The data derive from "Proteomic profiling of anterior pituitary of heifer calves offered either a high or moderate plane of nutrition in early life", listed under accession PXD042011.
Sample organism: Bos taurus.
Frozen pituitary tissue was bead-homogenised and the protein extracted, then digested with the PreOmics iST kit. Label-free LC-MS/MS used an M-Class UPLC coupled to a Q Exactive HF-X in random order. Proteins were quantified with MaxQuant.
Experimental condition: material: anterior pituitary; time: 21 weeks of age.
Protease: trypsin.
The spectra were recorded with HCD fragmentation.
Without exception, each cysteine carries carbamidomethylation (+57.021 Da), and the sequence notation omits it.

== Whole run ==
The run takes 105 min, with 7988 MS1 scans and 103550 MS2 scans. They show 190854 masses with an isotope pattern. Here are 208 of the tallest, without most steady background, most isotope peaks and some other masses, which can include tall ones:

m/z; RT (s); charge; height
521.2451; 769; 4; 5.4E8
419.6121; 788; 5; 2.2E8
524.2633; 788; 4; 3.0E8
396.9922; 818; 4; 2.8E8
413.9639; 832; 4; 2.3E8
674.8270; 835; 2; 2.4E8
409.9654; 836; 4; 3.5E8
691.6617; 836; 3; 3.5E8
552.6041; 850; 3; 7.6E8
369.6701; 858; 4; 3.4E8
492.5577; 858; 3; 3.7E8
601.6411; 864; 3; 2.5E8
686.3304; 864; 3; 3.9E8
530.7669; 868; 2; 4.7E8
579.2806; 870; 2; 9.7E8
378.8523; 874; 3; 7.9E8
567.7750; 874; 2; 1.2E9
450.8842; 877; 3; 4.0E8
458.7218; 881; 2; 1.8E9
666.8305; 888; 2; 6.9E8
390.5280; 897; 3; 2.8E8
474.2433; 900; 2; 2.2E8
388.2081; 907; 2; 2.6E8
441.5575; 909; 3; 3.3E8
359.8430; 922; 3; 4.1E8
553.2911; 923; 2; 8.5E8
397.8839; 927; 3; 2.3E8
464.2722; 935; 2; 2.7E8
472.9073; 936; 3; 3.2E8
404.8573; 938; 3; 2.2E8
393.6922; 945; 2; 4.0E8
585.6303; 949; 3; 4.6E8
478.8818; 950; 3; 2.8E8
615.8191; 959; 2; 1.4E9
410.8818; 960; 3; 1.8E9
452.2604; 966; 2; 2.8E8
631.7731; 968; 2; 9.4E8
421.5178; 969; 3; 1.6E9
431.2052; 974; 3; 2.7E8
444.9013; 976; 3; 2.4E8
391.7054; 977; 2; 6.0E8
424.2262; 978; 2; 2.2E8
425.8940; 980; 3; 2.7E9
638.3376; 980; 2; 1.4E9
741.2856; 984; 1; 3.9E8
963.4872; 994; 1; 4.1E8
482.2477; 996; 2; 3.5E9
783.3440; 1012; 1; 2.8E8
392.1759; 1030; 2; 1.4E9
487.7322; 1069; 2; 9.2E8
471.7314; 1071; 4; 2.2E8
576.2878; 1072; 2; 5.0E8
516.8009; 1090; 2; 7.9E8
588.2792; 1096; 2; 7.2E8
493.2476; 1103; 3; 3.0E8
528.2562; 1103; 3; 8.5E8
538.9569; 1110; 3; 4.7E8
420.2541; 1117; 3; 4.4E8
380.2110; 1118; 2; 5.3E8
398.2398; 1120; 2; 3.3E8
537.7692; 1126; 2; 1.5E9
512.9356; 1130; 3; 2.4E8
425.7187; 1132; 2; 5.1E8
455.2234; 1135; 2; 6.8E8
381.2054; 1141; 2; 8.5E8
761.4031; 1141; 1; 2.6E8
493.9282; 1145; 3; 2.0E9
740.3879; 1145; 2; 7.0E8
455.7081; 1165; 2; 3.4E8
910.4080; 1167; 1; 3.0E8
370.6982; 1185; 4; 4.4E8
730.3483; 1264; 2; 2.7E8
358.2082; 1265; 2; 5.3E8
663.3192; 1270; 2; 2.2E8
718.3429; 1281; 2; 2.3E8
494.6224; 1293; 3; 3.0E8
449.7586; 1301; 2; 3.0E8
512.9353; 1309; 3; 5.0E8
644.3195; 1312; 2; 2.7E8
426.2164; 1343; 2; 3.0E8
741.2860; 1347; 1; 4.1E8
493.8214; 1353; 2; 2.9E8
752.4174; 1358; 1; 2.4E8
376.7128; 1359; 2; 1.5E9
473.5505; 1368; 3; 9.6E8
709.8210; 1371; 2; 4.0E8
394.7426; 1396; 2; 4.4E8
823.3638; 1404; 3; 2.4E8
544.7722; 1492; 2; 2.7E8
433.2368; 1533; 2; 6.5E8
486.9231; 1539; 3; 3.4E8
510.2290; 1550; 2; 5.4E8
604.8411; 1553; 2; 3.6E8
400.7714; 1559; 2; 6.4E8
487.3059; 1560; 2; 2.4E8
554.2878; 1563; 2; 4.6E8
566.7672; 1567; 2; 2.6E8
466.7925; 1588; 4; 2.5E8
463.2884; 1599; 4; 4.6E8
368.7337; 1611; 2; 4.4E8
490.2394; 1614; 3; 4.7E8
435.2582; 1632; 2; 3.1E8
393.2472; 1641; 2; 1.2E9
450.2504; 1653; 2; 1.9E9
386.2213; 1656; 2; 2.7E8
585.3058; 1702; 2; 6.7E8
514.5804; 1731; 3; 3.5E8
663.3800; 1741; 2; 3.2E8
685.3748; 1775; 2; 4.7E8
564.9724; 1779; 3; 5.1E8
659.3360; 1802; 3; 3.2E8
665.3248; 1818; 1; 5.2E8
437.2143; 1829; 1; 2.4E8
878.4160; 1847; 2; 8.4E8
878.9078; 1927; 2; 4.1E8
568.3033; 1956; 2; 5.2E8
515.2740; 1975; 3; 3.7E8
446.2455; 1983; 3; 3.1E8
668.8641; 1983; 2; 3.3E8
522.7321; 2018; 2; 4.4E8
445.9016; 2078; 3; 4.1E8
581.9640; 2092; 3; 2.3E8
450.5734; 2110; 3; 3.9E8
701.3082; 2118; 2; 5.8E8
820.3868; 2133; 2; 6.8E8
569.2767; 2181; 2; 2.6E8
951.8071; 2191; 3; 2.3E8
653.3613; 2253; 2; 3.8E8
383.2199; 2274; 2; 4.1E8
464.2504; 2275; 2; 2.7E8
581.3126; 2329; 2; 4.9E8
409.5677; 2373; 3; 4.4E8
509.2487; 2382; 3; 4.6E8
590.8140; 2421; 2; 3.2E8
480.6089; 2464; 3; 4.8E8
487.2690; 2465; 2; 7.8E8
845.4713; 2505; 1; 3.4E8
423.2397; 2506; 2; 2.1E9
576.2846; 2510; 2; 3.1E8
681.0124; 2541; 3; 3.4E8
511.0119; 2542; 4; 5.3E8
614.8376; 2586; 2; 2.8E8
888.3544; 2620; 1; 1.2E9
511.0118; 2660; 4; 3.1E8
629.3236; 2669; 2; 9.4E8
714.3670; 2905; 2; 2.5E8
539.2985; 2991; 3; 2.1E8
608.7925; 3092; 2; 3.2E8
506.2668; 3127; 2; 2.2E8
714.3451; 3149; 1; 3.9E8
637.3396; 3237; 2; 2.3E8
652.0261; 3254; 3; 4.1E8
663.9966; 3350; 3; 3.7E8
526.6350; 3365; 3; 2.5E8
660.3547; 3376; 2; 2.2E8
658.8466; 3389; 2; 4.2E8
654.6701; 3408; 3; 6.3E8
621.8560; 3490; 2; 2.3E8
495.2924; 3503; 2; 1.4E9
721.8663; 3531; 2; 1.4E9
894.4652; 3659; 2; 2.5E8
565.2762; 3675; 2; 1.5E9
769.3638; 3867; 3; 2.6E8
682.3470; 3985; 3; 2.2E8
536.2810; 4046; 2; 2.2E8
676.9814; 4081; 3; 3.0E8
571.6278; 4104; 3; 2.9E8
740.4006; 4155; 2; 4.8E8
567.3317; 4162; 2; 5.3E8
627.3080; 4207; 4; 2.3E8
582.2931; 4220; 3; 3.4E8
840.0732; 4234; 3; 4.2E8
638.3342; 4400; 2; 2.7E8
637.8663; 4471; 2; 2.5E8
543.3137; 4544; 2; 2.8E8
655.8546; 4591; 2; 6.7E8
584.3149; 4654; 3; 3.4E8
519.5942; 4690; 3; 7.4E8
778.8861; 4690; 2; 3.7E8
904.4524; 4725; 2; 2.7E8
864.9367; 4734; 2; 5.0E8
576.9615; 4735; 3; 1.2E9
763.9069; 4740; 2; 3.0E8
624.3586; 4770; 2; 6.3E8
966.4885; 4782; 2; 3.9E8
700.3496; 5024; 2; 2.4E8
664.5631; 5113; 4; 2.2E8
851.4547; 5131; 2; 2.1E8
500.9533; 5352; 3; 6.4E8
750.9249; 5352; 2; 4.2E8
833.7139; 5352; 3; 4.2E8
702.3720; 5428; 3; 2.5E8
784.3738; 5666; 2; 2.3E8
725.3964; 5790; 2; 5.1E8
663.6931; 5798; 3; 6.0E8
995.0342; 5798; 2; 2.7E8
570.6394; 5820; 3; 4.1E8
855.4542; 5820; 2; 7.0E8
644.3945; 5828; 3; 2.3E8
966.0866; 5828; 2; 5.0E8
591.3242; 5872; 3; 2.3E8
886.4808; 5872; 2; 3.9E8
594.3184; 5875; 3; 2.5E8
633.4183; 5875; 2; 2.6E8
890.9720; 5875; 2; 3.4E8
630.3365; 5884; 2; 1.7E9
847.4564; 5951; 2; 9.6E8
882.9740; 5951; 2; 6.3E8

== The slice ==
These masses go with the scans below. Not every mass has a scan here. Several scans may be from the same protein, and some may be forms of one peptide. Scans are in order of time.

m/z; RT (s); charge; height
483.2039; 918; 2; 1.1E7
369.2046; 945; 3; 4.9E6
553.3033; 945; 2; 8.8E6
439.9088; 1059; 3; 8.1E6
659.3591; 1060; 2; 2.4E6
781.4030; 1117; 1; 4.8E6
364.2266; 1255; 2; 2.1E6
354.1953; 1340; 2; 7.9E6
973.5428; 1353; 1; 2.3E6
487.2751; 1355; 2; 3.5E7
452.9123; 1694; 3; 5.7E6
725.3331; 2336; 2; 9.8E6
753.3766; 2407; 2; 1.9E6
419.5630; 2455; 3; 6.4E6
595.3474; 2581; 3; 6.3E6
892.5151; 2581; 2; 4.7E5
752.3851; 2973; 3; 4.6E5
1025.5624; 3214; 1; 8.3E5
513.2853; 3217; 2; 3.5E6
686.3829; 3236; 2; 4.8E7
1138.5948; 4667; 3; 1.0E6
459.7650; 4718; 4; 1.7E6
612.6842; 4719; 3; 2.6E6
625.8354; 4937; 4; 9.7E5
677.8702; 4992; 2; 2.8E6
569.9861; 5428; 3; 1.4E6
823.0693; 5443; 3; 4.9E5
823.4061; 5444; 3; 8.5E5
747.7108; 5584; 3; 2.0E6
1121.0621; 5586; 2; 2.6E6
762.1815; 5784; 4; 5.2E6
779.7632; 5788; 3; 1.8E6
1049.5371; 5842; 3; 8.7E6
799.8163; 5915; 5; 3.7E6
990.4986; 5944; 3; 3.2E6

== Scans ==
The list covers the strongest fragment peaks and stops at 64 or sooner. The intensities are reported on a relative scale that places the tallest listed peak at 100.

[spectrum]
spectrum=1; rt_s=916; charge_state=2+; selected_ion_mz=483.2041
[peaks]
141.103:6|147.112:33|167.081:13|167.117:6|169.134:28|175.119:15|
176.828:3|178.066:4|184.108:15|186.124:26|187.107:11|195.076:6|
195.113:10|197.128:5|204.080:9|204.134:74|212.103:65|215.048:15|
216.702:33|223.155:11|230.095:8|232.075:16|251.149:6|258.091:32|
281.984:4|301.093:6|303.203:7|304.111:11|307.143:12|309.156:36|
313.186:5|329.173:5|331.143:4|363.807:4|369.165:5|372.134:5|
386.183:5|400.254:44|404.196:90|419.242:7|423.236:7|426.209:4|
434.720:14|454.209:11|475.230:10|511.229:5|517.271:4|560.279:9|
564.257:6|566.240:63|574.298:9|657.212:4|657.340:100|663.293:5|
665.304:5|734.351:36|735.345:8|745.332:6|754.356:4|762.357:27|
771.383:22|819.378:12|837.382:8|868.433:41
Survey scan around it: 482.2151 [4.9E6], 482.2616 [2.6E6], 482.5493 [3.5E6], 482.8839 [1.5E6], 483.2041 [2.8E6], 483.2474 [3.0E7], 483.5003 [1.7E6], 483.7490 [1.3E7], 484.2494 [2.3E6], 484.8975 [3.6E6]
Marked peaks:
- 147.112: y1
- 204.080: a2
- 232.075: b2
- 307.143: y2
- 386.183: y3-H2O
- 404.196: y3
- 574.298: y5
Call: ACCGIPCK
Confidence: 99%

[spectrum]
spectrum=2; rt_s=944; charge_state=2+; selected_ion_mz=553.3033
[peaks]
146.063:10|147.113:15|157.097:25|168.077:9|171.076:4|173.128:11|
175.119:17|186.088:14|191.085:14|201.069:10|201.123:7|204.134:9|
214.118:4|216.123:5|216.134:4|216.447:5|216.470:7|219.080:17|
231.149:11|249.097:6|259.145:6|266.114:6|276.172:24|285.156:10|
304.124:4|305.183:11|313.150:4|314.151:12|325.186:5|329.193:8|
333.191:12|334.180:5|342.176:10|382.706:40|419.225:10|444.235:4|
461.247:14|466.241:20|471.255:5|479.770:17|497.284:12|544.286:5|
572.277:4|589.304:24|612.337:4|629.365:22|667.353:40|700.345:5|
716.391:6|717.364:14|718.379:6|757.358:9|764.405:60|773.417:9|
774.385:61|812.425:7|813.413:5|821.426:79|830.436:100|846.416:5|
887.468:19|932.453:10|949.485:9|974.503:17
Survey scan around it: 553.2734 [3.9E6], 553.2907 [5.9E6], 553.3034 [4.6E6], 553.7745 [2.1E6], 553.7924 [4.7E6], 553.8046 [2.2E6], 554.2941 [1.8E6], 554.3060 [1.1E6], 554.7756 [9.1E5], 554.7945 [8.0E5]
Marked peaks:
- 147.113: y1
- 204.134: y2
- 259.145: b2-NH3
- 276.172: b2
- 305.183: y3
- 325.186: internal PLN
- 333.191: b3
- 419.225: y4
- 471.255: y10-NH3²⁺
- 479.770: y10²⁺
- 612.337: y6-NH3
- 629.365: y6
- 716.391: y7
- 773.417: y8
- 812.425: y9-H2O
- 813.413: y9-NH3
- 830.436: y9
Call: FKGGSPLNTGK
Confidence: 99%
Another precursor seems to contribute: MSLGQQQSAR/2 at m/z 553.27, with y1 175.119, b2 219.080, y4 461.247, y5 589.304, y6 717.364, y7 774.385, y8 887.468, y9 974.503

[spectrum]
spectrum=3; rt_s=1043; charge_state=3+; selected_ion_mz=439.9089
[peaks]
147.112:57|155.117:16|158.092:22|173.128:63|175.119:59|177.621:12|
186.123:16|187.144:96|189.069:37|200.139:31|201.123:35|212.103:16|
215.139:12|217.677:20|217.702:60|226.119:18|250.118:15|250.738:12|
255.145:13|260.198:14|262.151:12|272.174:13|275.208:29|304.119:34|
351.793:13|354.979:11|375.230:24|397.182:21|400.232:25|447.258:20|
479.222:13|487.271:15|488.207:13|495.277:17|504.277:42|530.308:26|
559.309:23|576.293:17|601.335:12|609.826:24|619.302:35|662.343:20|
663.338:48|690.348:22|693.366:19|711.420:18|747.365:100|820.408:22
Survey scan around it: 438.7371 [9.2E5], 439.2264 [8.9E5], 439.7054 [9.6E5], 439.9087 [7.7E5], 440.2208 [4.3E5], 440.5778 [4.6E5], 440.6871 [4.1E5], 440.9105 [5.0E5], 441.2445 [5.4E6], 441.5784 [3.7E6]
Marked peaks:
- 158.092: y1-NH3
- 173.128: a2
- 175.119: y1
- 201.123: b2
- 262.151: y2
- 375.230: y3
- 495.277: y8²⁺
- 504.277: y4
- 559.309: y9²⁺
- 609.826: y10²⁺
Call: VTQLSREELSR
Confidence: 99%

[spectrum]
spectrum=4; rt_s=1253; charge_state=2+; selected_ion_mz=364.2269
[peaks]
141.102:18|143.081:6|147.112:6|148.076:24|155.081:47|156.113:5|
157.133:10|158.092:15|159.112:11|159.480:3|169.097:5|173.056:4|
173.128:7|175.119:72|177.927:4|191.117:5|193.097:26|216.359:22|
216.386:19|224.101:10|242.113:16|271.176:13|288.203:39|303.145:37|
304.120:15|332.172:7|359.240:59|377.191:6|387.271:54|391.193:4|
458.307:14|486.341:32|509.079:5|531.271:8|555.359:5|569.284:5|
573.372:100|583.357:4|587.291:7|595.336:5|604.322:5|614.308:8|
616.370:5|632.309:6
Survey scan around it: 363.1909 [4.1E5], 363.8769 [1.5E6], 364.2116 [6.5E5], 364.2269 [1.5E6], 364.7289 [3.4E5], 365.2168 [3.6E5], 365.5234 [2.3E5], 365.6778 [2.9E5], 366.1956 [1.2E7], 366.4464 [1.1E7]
Marked peaks:
- 155.081: b2
- 158.092: y1-NH3
- 175.119: y1
- 224.101: b3-H2O
- 242.113: b3
- 271.176: y2-NH3
- 288.203: y2
- 387.271: y3
- 486.341: y4
- 555.359: y5-H2O
- 573.372: y5
Call: GPSVVLR
Confidence: 99%

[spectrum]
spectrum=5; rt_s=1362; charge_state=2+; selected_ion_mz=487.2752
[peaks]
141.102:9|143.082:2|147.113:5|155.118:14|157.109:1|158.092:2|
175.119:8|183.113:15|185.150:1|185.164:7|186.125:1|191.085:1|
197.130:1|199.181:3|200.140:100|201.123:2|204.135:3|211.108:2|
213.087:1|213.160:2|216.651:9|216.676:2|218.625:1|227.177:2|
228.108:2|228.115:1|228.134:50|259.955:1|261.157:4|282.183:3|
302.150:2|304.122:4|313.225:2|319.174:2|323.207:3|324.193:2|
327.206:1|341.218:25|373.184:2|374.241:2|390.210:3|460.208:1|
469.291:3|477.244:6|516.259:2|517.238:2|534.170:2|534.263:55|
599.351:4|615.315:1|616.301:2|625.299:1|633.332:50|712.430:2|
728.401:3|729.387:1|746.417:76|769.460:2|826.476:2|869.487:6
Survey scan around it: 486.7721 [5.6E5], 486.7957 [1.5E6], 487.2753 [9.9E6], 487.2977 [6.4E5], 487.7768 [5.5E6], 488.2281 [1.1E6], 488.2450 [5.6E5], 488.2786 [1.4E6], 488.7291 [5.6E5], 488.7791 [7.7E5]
Marked peaks:
- 157.109: y1-H2O
- 158.092: y1-NH3
- 175.119: y1
- 185.164: internal LV-CO
- 199.181: internal IL-CO
- 200.140: a2
- 211.108: b2-NH3
- 213.160: internal LV
- 227.177: internal IL
- 228.134: b2
- 302.150: y3-NH3
- 313.225: a3
- 319.174: y3
- 323.207: b3-H2O
- 324.193: b3-NH3
- 341.218: b3
- 373.184: y4-NH3
- 390.210: y4
- 477.244: y5
- 517.238: y6-NH3
- 534.263: y6
- 615.315: y7-H2O
- 616.301: y7-NH3
- 633.332: y7
- 728.401: y8-H2O
- 729.387: y8-NH3
- 746.417: y8
Call: NILVGSAGSR
Confidence: 99%

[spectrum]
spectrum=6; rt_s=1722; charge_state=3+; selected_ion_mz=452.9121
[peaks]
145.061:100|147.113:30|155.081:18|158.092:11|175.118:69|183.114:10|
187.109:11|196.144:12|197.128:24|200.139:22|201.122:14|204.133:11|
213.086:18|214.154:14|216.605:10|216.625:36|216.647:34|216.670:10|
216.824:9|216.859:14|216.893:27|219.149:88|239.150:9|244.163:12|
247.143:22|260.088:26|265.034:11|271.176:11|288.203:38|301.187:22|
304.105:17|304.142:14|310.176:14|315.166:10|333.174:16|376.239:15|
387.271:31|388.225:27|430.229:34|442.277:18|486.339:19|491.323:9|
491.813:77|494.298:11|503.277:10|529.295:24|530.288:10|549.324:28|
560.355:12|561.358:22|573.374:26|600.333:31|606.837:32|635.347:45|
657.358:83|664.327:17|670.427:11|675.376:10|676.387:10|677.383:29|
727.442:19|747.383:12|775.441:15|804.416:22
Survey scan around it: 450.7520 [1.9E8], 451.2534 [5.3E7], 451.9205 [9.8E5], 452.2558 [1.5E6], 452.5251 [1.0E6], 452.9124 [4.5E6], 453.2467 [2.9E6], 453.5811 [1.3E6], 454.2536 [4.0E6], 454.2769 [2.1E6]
Relative to scan 4, the neutral mass is about 629.28 Da heavier. Shared peaks include that scan's y1, y2, y3, y4 and y5.
Marked peaks:
- 145.061: b2
- 158.092: y1-NH3
- 175.118: y1
- 260.088: b3
- 271.176: y2-NH3
- 288.203: y2
- 387.271: y3
- 442.277: y8²⁺
- 486.339: y4
- 491.813: y9²⁺
- 549.324: y10²⁺
- 573.374: y5
- 606.837: y11²⁺
- 635.347: y12²⁺
- 670.427: y6
- 727.442: y7
Call: SGDDVRGPSVVLR
Confidence: 99%

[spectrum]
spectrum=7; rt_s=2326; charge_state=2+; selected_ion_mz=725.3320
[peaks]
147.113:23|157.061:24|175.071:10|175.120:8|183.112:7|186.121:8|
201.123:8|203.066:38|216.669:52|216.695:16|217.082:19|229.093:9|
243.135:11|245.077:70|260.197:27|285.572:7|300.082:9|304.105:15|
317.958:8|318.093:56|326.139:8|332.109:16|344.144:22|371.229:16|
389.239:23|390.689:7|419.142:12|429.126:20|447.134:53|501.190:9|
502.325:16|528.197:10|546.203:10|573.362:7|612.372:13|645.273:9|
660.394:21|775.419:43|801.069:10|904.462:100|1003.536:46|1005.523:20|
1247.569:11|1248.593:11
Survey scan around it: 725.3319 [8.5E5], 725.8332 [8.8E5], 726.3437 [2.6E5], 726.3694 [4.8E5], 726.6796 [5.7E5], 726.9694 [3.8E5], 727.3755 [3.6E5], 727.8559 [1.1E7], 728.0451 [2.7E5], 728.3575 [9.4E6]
Marked peaks:
- 147.113: y1
- 175.071: a2
- 203.066: b2
- 217.082: internal DE-CO
- 243.135: internal IE
- 245.077: internal DE
- 260.197: y2
- 300.082: b3-H2O
- 318.093: b3
- 332.109: internal EDS
- 344.144: internal DEV
- 371.229: y3-H2O
- 389.239: y3
- 419.142: a4
- 429.126: b4-H2O
- 447.134: b4
- 502.325: y4
- 528.197: b5-H2O
- 546.203: b5
- 573.362: y5
- 660.394: y6
- 775.419: y7
- 904.462: y8
- 1003.536: y9
Call: SDDEVEDSAIELK
Confidence: 99%

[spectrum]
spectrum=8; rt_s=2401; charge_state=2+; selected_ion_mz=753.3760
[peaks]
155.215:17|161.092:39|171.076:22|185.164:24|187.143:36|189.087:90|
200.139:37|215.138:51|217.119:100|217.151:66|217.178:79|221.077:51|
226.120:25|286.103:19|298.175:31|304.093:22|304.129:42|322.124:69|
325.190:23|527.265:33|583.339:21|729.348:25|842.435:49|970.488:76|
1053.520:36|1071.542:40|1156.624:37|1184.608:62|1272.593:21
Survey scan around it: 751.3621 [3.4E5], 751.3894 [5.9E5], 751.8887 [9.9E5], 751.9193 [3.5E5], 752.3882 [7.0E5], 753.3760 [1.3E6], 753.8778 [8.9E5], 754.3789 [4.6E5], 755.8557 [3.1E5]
Marked peaks:
- 200.139: a2
- 221.077: y2
- 322.124: y3
- 527.265: b9-H2O²⁺
- 729.348: b6
- 842.435: b7
- 970.488: b8
- 1053.520: b9-H2O
- 1071.542: b9
- 1156.624: a10
- 1184.608: b10
Call: NIDRTELQTITSD
Confidence: 99%

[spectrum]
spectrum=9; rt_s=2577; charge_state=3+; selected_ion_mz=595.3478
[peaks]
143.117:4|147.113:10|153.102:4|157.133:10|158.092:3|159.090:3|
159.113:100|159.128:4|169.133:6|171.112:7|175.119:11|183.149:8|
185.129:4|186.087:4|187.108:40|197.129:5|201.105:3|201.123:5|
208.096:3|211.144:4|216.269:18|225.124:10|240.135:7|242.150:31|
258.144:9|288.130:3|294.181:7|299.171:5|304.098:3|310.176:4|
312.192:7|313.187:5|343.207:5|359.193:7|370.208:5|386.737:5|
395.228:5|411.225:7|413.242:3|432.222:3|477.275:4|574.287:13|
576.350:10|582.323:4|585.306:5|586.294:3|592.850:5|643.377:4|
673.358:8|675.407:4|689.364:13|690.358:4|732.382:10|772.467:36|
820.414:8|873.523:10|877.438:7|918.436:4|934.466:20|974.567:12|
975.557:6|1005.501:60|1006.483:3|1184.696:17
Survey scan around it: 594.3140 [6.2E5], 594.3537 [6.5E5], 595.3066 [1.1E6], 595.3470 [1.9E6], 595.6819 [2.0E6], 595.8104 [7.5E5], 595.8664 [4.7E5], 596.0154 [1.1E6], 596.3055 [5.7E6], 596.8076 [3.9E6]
Marked peaks:
- 158.092: y1-NH3
- 175.119: y1
- 225.124: b2-NH3
- 240.135: internal ASV-H2O
- 242.150: b2
- 258.144: internal ASV
- 294.181: internal TPL-H2O
- 312.192: internal TPL
- 313.187: b3
- 359.193: internal ASVT
- 386.737: y7²⁺
- 413.242: internal TPLT
- 477.275: y4
- 576.350: y5
- 582.323: b6-H2O
- 592.850: y11²⁺
- 643.377: y12²⁺
- 675.407: y6
- 772.467: y7
- 873.523: y8
- 974.567: y9
- 1184.696: y11
Call: LQASVTPLTTPVVSSKR
Confidence: 99%

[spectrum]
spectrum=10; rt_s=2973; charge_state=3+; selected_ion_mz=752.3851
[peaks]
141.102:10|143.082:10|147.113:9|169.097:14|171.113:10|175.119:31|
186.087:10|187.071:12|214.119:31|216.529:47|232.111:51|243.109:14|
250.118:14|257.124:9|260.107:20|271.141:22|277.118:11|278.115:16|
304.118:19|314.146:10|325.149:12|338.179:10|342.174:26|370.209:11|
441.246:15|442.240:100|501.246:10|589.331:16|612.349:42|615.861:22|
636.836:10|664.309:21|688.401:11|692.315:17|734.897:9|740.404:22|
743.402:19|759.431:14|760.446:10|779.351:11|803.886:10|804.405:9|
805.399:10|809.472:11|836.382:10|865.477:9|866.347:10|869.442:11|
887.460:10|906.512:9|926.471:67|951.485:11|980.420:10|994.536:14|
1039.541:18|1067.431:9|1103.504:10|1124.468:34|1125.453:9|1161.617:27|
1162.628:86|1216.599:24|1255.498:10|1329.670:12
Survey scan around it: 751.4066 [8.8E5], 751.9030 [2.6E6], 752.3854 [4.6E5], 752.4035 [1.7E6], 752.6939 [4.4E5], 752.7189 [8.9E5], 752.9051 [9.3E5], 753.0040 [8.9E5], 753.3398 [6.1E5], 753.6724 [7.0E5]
Marked peaks:
- 175.119: y1
- 257.124: b3
- 314.146: b4
- 325.149: internal GPP(+15.99)G
- 442.240: y4
- 612.349: y6
- 740.404: y7
- 836.382: b10
- 869.442: y8
- 926.471: y9
- 1039.541: y10
- 1103.504: b13
- 1216.599: b14
- 1329.670: b15
Call: GAQGPP(+15.99)GPTGPP(+15.99)GLIGEQGIP(+15.99)GPR
Confidence: 25%
Lower-ranked matches: something unlisted [75%]

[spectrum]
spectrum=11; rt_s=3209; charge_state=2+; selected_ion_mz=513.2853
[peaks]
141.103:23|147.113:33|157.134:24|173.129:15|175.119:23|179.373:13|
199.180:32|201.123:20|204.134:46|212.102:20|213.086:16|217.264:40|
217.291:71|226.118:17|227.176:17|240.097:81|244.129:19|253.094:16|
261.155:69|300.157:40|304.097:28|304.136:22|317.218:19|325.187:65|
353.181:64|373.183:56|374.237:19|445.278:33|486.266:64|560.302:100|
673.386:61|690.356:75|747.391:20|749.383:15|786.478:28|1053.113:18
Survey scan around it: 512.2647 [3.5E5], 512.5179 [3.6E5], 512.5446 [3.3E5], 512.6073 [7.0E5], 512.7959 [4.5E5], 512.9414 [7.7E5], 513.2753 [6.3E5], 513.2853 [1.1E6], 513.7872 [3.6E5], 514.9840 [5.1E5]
Marked peaks:
- 147.113: y1
- 199.180: internal II-CO
- 212.102: a2
- 227.176: internal II
- 240.097: b2
- 244.129: y2-NH3
- 261.155: y2
- 300.157: internal IDA
- 325.187: a3
- 353.181: b3
- 374.237: y3
- 445.278: y4
- 560.302: y5
- 673.386: y6
- 747.391: b7-H2O
- 786.478: y7
Call: (-17.03)-QQIIDAINK
Confidence: 99%

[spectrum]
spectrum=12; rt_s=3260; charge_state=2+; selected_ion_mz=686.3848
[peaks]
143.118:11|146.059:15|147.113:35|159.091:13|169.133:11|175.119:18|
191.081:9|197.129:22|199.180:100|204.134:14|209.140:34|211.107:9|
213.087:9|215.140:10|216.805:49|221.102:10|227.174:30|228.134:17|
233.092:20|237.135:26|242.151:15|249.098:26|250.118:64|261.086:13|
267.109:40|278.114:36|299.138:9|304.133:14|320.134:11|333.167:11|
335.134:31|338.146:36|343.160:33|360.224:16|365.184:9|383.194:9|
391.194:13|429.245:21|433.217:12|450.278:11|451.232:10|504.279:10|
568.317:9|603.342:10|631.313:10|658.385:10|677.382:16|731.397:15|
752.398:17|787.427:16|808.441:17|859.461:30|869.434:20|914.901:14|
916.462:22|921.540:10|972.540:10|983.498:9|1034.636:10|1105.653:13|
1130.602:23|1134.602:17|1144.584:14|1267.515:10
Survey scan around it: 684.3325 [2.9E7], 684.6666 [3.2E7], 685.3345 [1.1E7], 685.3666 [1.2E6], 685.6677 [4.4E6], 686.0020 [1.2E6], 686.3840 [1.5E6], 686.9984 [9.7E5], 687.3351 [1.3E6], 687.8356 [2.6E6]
Marked peaks:
- 175.119: y1
- 242.151: b2
- 383.194: b4-NH3
- 391.194: y3
- 504.279: y4
- 603.342: y5
- 677.382: prec-H2O²⁺
- 731.397: y6
- 752.398: b7-NH3
- 859.461: y7
- 972.540: y8
- 1130.602: y10
Call: QLGTIQQVISER
Confidence: 99%

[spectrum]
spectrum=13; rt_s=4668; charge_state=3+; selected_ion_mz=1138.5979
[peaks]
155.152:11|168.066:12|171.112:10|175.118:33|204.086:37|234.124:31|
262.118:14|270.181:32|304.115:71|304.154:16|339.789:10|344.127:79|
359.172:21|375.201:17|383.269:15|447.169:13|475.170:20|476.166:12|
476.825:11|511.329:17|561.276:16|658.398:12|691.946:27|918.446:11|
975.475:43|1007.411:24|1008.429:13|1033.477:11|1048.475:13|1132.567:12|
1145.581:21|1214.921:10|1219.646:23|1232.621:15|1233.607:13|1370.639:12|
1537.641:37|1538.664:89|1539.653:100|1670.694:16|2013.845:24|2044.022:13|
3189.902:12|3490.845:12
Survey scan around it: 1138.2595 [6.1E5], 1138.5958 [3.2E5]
Marked peaks:
- 171.112: b2
- 175.118: y1
- 270.181: b3
- 383.269: b4
- 511.329: b5
- 658.398: b6
- 975.475: b9
- 1145.581: y10
- 1232.621: y11
Call: VAVIQFSDDPRVEFLLNVHSSKDEVQNAVR as its M+2 isotope
Confidence: 70%
Lower-ranked matches: VAVIQFSDDPRVEFLLN(+0.98)VHSSKDEVQNAVR as its M+1 isotope [20%]

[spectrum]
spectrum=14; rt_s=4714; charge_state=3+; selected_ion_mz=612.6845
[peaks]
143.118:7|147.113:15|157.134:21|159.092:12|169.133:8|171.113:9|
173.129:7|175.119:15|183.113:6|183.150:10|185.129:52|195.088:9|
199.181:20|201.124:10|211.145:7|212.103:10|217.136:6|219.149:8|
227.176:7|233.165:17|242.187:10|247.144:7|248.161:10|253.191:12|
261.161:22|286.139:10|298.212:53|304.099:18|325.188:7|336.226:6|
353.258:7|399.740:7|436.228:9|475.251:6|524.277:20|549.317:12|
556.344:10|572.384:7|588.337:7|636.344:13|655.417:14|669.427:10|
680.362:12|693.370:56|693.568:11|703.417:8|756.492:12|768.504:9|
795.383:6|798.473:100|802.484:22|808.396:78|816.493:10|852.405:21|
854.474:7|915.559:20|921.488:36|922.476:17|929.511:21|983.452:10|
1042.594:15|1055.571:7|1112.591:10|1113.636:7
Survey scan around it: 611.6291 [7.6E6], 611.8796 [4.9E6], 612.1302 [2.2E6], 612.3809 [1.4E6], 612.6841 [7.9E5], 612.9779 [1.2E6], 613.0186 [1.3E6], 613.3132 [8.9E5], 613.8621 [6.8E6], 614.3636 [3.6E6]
Marked peaks:
- 175.119: y1
- 286.139: internal LDG
- 436.228: y3
- 549.317: y4
- 556.344: b5
- 636.344: y5
- 655.417: b6
- 693.370: y6
- 802.484: b7
- 808.396: y7
- 854.474: y15²⁺
- 915.559: b8
- 921.488: y8
Call: KKADIVFLLDGSINFR
Confidence: 99%
Another precursor seems to contribute: LKWPLSEMGDGVFETK/3 at m/z 612.98, with y1 147.113, b2 242.187, y2 248.161, y6 680.362, y7 795.383, y8 852.405, y9 983.452

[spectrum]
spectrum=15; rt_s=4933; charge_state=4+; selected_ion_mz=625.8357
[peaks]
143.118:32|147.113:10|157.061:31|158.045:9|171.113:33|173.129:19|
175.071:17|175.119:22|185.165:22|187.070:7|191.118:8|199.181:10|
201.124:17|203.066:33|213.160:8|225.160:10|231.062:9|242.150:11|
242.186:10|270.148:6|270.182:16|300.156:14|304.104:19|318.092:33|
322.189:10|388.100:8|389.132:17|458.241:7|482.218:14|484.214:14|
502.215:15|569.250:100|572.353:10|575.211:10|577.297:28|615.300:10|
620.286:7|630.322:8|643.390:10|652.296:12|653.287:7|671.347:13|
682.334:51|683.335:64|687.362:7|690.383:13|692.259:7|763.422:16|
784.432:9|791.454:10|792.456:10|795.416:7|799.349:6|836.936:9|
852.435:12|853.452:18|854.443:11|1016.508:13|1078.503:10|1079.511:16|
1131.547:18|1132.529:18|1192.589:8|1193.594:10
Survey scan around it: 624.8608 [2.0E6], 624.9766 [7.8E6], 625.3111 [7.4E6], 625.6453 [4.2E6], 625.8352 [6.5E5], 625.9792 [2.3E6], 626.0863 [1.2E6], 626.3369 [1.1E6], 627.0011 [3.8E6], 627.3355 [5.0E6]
Marked peaks:
- 143.118: a2
- 147.113: y1
- 171.113: b2
- 242.186: a3
- 270.148: y5-H2O²⁺
- 270.182: b3
- 458.241: y4
- 671.347: y6
- 763.422: y13²⁺
- 784.432: y7
Call: VAVIQFSDDPRVEFLLNVHSSK
Confidence: 90%

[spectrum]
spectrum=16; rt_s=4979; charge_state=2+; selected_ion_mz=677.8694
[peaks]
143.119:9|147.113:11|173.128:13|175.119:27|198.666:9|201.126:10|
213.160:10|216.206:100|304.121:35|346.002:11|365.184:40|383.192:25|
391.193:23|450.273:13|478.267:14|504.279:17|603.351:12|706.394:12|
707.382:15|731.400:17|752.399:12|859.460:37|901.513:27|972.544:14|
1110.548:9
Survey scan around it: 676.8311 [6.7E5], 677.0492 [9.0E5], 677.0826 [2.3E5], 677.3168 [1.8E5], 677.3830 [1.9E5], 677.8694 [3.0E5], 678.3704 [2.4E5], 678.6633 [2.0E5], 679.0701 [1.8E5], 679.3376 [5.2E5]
Relative to scan 12, the neutral mass is about 17.03 Da lighter. The peaks in common include scan 12's y1, y3, y4, y5, y6, y7 and y8.
Marked peaks:
- 175.119: y1
- 213.160: internal VI
- 365.184: b4-H2O
- 383.192: b4
- 391.193: y3
- 478.267: b5-H2O
- 504.279: y4
- 603.351: y5
- 731.400: y6
- 752.399: b7
- 859.460: y7
- 972.544: y8
Call: (-17.03)-QLGTIQQVISER
Confidence: 99%

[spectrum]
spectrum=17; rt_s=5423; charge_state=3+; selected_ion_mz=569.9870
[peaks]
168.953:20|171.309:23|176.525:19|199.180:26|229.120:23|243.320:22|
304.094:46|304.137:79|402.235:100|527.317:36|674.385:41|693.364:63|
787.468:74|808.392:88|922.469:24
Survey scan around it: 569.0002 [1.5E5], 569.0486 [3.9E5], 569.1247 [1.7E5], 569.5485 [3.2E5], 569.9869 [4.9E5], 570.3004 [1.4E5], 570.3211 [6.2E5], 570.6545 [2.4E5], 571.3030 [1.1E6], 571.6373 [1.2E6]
Relative to scan 14, the neutral mass is about 128.09 Da lighter. The peaks in common include scan 14's y6 and y7. Moved by the same mass: that scan's b6 to 527.317 (b5 here), b7 to 674.385 (b6 here), b8 to 787.468 (b7 here).
Marked peaks:
- 527.317: b5
- 674.385: b6
- 693.364: y6
- 787.468: b7
- 808.392: y7
Call: KADIVFLLDGSINFR
Confidence: 90%

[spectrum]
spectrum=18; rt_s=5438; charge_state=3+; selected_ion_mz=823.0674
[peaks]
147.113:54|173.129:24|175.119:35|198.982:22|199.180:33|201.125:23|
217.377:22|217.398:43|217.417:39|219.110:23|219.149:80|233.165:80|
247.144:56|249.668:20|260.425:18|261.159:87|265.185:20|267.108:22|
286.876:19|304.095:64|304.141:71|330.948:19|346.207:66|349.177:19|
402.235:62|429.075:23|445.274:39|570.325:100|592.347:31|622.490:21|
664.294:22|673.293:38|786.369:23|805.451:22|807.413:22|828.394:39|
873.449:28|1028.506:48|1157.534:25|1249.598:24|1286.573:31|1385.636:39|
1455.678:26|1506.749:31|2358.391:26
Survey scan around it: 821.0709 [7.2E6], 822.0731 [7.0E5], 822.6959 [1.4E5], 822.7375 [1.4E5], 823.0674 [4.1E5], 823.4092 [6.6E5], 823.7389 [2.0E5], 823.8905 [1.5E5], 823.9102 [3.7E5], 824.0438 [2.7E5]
Marked peaks:
- 147.113: y1
- 346.207: y3
- 445.274: y4
- 592.347: y5
- 673.293: b6
- 786.369: b7
- 805.451: y7
- 1249.598: y12
Call: ACNLDVILGFDGSGDQNVFVAQK
Confidence: 90%

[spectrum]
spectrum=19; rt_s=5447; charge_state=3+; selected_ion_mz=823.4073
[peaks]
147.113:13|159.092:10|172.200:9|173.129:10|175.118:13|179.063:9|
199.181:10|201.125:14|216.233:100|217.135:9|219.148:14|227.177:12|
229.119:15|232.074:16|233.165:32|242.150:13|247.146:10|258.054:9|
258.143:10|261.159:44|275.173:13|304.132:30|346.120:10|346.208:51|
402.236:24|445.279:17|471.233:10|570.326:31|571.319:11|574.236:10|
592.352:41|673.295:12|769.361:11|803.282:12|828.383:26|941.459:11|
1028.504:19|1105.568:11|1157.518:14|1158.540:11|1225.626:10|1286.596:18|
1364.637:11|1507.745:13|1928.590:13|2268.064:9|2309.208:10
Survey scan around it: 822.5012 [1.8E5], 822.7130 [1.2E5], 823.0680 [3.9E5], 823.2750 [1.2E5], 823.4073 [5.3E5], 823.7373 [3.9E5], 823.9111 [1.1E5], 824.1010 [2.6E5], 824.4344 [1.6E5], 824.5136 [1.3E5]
Marked peaks:
- 147.113: y1
- 232.074: b2
- 258.143: y2-NH3
- 275.173: y2
- 346.120: b3
- 346.208: y3
- 445.279: y4
- 574.236: b5
- 592.352: y5
- 673.295: b6
- 769.361: b7-NH3
- 1105.568: y10
- 1364.637: y13
Call: ACNLDVILGFDGSGDQNVFVAQK as its M+1 isotope
Confidence: 90%

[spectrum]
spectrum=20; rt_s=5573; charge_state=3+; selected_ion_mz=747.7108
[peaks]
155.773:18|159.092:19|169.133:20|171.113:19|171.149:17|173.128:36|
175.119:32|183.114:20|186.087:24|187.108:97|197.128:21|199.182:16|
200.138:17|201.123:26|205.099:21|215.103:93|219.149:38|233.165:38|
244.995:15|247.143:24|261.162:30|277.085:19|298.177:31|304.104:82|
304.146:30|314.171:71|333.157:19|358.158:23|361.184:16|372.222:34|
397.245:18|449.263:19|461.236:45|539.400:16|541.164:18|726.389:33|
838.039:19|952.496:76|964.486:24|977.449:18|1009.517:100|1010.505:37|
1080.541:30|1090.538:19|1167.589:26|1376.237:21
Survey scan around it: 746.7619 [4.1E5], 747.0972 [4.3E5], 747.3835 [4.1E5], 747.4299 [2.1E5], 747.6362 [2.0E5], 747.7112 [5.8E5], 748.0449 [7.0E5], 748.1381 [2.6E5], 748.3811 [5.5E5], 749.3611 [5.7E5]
Marked peaks:
- 175.119: y1
- 187.108: a2
- 215.103: b2
- 219.149: internal VF-CO
- 233.165: internal FL-CO
- 247.143: internal VF
- 261.162: internal FL
- 314.171: b3
- 461.236: b4
- 726.389: y5
- 952.496: y7
- 964.486: y17²⁺
- 1009.517: y8
- 1080.541: y9
- 1167.589: y10
Call: DVVFLIDGSQSAGPEFQYIR
Confidence: 90%

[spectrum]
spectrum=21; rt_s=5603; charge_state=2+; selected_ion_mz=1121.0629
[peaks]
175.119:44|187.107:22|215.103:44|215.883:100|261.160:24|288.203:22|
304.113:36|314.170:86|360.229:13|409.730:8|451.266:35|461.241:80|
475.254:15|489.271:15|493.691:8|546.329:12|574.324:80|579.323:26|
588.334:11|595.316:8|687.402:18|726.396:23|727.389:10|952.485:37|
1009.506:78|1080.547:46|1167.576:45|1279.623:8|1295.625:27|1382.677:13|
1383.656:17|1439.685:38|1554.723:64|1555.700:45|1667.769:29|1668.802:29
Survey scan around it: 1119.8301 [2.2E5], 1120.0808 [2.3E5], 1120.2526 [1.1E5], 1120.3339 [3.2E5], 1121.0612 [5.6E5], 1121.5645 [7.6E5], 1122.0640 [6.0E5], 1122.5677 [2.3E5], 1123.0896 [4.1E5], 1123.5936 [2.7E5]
Same neutral mass as scan 20, at another charge. The peaks in common include that scan's b3, b4, y1, y5, y7, y8, y9 and y10.
Marked peaks:
- 175.119: y1
- 187.107: a2
- 215.103: b2
- 261.160: internal FL
- 288.203: y2
- 314.170: b3
- 360.229: internal VFL
- 451.266: y3
- 461.241: b4
- 489.271: internal FLID
- 546.329: a5
- 574.324: b5
- 579.323: y4
- 687.402: b6
- 726.396: y5
- 952.485: y7
- 1009.506: y8
- 1080.547: y9
- 1167.576: y10
- 1295.625: y11
- 1382.677: y12
- 1439.685: y13
- 1554.723: y14
Call: DVVFLIDGSQSAGPEFQYIR
Confidence: 99%

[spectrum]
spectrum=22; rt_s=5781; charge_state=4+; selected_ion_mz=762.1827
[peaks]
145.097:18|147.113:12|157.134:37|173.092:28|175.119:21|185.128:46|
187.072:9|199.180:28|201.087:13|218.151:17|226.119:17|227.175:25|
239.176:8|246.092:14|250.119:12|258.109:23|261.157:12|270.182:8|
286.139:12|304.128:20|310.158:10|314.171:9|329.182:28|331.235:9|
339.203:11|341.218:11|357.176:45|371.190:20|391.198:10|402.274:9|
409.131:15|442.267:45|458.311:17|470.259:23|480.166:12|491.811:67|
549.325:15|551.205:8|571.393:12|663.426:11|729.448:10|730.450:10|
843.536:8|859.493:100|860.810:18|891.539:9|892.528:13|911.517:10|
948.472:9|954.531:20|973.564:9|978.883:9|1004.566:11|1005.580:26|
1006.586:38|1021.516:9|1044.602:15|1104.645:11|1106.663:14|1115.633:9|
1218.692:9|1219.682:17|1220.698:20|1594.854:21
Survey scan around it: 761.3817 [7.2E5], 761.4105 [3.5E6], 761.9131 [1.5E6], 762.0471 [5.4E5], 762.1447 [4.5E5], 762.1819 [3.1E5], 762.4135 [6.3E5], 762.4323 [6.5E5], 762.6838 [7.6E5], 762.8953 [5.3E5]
Relative to scan 6, this peptide measures about 1688.99 Da heavier. Recurring here: scan 6's y1, y9²⁺ and y10²⁺.
Marked peaks:
- 157.134: a2
- 175.119: y1
- 185.128: b2
- 258.109: internal AEG
- 286.139: internal EGV
- 314.171: b3
- 339.203: internal PQL
- 357.176: internal AEGV
- 371.190: b4
- 442.267: a5
- 470.259: b5
- 491.811: y9²⁺
- 549.325: y10²⁺
- 859.493: y24³⁺
- 911.517: y26³⁺
- 954.531: y27³⁺
Call: IAEGVPQLLIVLTADRSGDDVRGPSVVLR
Confidence: 90%

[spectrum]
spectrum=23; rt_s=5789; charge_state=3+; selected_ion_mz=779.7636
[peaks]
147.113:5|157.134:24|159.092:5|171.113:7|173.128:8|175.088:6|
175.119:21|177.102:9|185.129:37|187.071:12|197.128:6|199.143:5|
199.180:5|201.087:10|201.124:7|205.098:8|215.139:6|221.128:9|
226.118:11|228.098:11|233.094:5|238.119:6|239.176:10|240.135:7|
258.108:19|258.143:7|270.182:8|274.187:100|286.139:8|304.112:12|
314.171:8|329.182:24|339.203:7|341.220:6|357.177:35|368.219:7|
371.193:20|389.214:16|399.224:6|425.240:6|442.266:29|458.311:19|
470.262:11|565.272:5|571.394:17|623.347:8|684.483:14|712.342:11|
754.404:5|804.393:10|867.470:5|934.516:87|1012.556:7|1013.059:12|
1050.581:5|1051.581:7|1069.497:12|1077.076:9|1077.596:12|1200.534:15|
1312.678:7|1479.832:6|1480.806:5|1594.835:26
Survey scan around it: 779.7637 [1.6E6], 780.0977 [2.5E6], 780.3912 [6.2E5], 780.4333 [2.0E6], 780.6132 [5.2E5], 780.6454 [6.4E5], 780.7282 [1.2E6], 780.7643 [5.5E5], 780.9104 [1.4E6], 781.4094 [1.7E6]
Compared with scan 22, this peptide measures about 708.43 Da lighter. Shared peaks include scan 22's b2, b3, b4, b5 and y1.
Marked peaks:
- 157.134: a2
- 175.119: y1
- 185.129: b2
- 258.108: internal AEG
- 274.187: y2
- 286.139: internal EGV
- 314.171: b3
- 339.203: internal PQL
- 357.177: internal AEGV
- 371.193: b4
- 389.214: y3
- 442.266: a5
- 470.262: b5
- 804.393: y7
- 934.516: y17²⁺
- 1012.556: y19²⁺
- 1013.059: y19²⁺ iso1
- 1077.076: y20²⁺
Call: IAEGVPQLLIVLTADRSGDDVR
Confidence: 90%

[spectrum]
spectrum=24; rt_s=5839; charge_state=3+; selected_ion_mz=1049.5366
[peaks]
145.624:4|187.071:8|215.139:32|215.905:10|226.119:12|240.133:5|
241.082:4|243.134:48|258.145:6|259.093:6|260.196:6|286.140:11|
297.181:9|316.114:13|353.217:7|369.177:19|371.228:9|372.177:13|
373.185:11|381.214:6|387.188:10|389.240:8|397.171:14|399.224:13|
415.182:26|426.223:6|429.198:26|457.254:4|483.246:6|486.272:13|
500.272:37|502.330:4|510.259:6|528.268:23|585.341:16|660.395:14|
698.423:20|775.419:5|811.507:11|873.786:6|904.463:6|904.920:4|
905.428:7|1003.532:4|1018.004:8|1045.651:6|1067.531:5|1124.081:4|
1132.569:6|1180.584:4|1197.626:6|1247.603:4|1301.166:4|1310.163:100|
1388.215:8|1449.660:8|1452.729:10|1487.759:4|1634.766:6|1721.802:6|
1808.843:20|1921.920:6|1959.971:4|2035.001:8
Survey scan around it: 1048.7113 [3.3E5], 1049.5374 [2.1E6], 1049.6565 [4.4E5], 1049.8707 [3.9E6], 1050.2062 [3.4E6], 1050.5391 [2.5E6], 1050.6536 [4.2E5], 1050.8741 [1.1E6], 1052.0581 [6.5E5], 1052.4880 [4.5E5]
Compared with scan 7, the neutral mass is about 1696.94 Da heavier. Recurring here: scan 7's y2, y3, y4, y6, y7, y8 and y9.
Marked peaks:
- 187.071: internal EG
- 215.139: a2
- 226.119: internal PQ
- 241.082: internal EE-H2O
- 243.134: b2
- 259.093: internal EE
- 260.196: y2
- 286.140: internal EGV
- 316.114: internal EEG
- 371.228: y3-H2O
- 372.177: b3
- 373.185: internal PQF
- 387.188: internal DSAI
- 389.240: y3
- 415.182: internal EEGV
- 429.198: b4
- 486.272: internal PQFL
- 500.272: a5
- 502.330: y4
- 510.259: b5-H2O
- 528.268: b5
- 585.341: internal PQFLV
- 660.395: y6
- 698.423: internal PQFLVL
- 775.419: y7
- 904.463: y8
- 904.920: y17²⁺
- 905.428: y17²⁺ iso1
- 1003.532: y9
- 1018.004: y19²⁺
- 1067.531: y20²⁺
- 1124.081: y21²⁺
- 1132.569: y10
- 1197.626: y22²⁺
- 1247.603: y11
- 1301.166: y24-H2O²⁺
- 1310.163: y24²⁺
- 1388.215: y26²⁺
- 1449.660: y13
- 1452.729: y27²⁺
- 1634.766: y15
- 1721.802: y16
- 1808.843: y17
- 1921.920: y18
- 2035.001: y19
Call: IEEGVPQFLVLISSGKSDDEVEDSAIELK
Confidence: 99%

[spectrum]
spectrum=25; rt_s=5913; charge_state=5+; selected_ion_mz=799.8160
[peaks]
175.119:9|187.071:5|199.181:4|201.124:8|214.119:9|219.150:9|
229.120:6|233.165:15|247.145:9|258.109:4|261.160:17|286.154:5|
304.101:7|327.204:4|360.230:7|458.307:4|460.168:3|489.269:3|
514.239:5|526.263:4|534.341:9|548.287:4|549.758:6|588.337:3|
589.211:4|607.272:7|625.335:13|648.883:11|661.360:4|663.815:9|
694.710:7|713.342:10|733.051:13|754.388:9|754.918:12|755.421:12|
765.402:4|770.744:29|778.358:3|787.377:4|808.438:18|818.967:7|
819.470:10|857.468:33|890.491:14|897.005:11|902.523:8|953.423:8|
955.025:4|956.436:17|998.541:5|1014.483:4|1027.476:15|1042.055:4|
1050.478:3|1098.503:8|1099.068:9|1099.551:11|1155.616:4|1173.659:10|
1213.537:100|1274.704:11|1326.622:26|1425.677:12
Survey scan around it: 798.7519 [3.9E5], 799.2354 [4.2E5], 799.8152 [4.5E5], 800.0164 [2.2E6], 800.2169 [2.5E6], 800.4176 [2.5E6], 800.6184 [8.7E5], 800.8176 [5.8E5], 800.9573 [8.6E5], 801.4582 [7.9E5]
Marked peaks:
- 175.119: y1
- 187.071: internal DA
- 201.124: internal VE-CO
- 219.150: internal VF-CO
- 229.120: internal VE
- 233.165: internal FL-CO
- 247.145: internal VF
- 258.109: internal DAA
- 261.160: internal FL
- 360.230: internal IVF
- 489.269: internal FLID
- 526.263: b5
- 534.341: y4
- 625.335: b6
- 648.883: y11²⁺
- 694.710: y19³⁺
- 733.051: y20³⁺
- 754.388: b7
- 754.918: y13²⁺
- 755.421: y13²⁺ iso1
- 770.744: y21³⁺
- 808.438: y22³⁺
- 818.967: y14²⁺
- 819.470: y14²⁺ iso1
- 857.468: y23³⁺
- 890.491: y24³⁺
- 897.005: y16²⁺
- 956.436: b9
- 1027.476: b10
- 1098.503: b11
- 1099.068: y20²⁺
- 1155.616: y21²⁺
- 1213.537: b12
- 1326.622: b13
- 1425.677: b14
Call: YPPPAVESDAADIVFLIDSSDGVKPDGIAHIRDFVIR
Confidence: 55%
Lower-ranked matches: PYPPAVESDAADIVFLIDSSDGVKPDGIAHIRDFVIR [40%]

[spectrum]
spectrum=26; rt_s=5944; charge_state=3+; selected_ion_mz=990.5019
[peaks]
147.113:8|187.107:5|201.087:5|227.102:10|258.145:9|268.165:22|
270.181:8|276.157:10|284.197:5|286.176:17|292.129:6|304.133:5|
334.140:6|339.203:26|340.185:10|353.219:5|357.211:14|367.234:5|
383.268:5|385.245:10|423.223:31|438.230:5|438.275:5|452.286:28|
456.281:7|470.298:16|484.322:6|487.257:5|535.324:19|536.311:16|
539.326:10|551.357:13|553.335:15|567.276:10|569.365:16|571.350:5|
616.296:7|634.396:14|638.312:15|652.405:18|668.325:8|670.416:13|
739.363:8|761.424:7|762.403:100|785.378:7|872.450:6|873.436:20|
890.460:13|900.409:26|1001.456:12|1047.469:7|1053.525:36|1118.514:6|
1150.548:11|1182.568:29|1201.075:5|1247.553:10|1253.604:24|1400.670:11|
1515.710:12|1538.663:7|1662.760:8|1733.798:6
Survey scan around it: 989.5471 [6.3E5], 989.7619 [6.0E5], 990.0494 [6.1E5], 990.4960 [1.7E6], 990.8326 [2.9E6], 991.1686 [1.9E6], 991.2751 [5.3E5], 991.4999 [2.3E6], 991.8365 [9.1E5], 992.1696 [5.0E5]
Marked peaks:
- 147.113: y1
- 187.107: b2
- 201.087: internal EA
- 227.102: internal PE
- 258.145: y2-H2O
- 268.165: b3-H2O
- 270.181: internal VVA
- 276.157: y2
- 284.197: internal VAL
- 286.176: b3
- 292.129: internal YQ
- 334.140: internal AFD
- 340.185: internal PEL
- 357.211: internal SVVA
- 367.234: b4-H2O
- 385.245: b4
- 423.223: y3
- 438.275: b5-H2O
- 456.281: b5
- 487.257: internal PELF
- 536.311: y4
- 551.357: b6-H2O
- 567.276: internal PSGPVE
- 569.365: b6
- 616.296: internal PELFE
- 652.405: b7-H2O
- 670.416: b7
- 762.403: y6
- 872.450: y7-H2O
- 873.436: y7-NH3
- 890.460: y7
- 1053.525: y8
- 1150.548: y20²⁺
- 1182.568: y9
- 1201.075: y21²⁺
- 1253.604: y10
- 1400.670: y11
- 1515.710: y12
- 1662.760: y13
- 1733.798: y14
Call: VSVVALTPSGPVEAFDFAEYQPELFEK
Confidence: 99%

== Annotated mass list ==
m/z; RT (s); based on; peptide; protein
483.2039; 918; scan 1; ACCGIPCK; COL6A3
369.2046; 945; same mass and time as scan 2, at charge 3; FKGGSPLNTGK; COL6A3
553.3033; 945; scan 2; FKGGSPLNTGK; COL6A3
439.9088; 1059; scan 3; VTQLSREELSR; COL6A3
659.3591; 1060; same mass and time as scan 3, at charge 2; VTQLSREELSR; COL6A3
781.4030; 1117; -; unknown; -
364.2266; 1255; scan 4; GPSVVLR; COL6A3
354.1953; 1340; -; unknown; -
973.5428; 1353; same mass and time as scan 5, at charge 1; NILVGSAGSR; COL6A3
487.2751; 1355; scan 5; NILVGSAGSR; COL6A3
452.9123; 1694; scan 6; SGDDVRGPSVVLR; COL6A3
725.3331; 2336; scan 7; SDDEVEDSAIELK; COL6A3
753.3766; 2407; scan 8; NIDRTELQTITSD; COL6A3
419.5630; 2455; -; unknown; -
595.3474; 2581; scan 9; LQASVTPLTTPVVSSKR; COL6A3
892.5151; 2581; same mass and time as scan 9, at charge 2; LQASVTPLTTPVVSSKR; COL6A3
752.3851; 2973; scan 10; GAQGPP(+15.99)GPTGPP(+15.99)GLIGEQGIP(+15.99)GPR (only a guess); COL6A3, if the peptide is right
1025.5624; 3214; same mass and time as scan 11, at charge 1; (-17.03)-QQIIDAINK; COL6A3
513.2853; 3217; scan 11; (-17.03)-QQIIDAINK; COL6A3
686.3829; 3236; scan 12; QLGTIQQVISER; COL6A3
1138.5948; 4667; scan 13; VAVIQFSDDPRVEFLLNVHSSKDEVQNAVR as its M+2 isotope (uncertain); COL6A3
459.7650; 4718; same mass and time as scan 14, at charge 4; KKADIVFLLDGSINFR; COL6A3
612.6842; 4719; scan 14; KKADIVFLLDGSINFR; COL6A3
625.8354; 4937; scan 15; VAVIQFSDDPRVEFLLNVHSSK; COL6A3
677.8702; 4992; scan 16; (-17.03)-QLGTIQQVISER; COL6A3
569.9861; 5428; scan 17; KADIVFLLDGSINFR; COL6A3
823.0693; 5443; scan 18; ACNLDVILGFDGSGDQNVFVAQK; COL6A3
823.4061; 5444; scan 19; ACNLDVILGFDGSGDQNVFVAQK as its M+1 isotope; COL6A3
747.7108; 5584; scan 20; DVVFLIDGSQSAGPEFQYIR; COL6A3
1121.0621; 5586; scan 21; DVVFLIDGSQSAGPEFQYIR; COL6A3
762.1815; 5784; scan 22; IAEGVPQLLIVLTADRSGDDVRGPSVVLR; COL6A3
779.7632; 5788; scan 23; IAEGVPQLLIVLTADRSGDDVR; COL6A3
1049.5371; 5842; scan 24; IEEGVPQFLVLISSGKSDDEVEDSAIELK; COL6A3
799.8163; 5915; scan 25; YPPPAVESDAADIVFLIDSSDGVKPDGIAHIRDFVIR (uncertain); COL6A3, if the peptide is right
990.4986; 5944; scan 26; VSVVALTPSGPVEAFDFAEYQPELFEK; COL6A3

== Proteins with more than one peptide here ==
- Scans 1, 2, 3, 4, 5, 6, 7, 8, 9, 11, 12, 13, 14, 15, 16, 17, 18, 19, 20, 21, 22, 23, 24 and 26: 21 peptides of Collagen type VI alpha 3 chain (COL6A3, A0AAA9TAB4). These scans cover residues 947-985, 1022-1081, 1100-1129, 1161-1189, 1337-1347, 1406-1418, 1465-1480, 1529-1537, 1663-1685, 1716-1742 and 1857-1864 of its 3061 residues. Scans 10 and 25 may belong here too.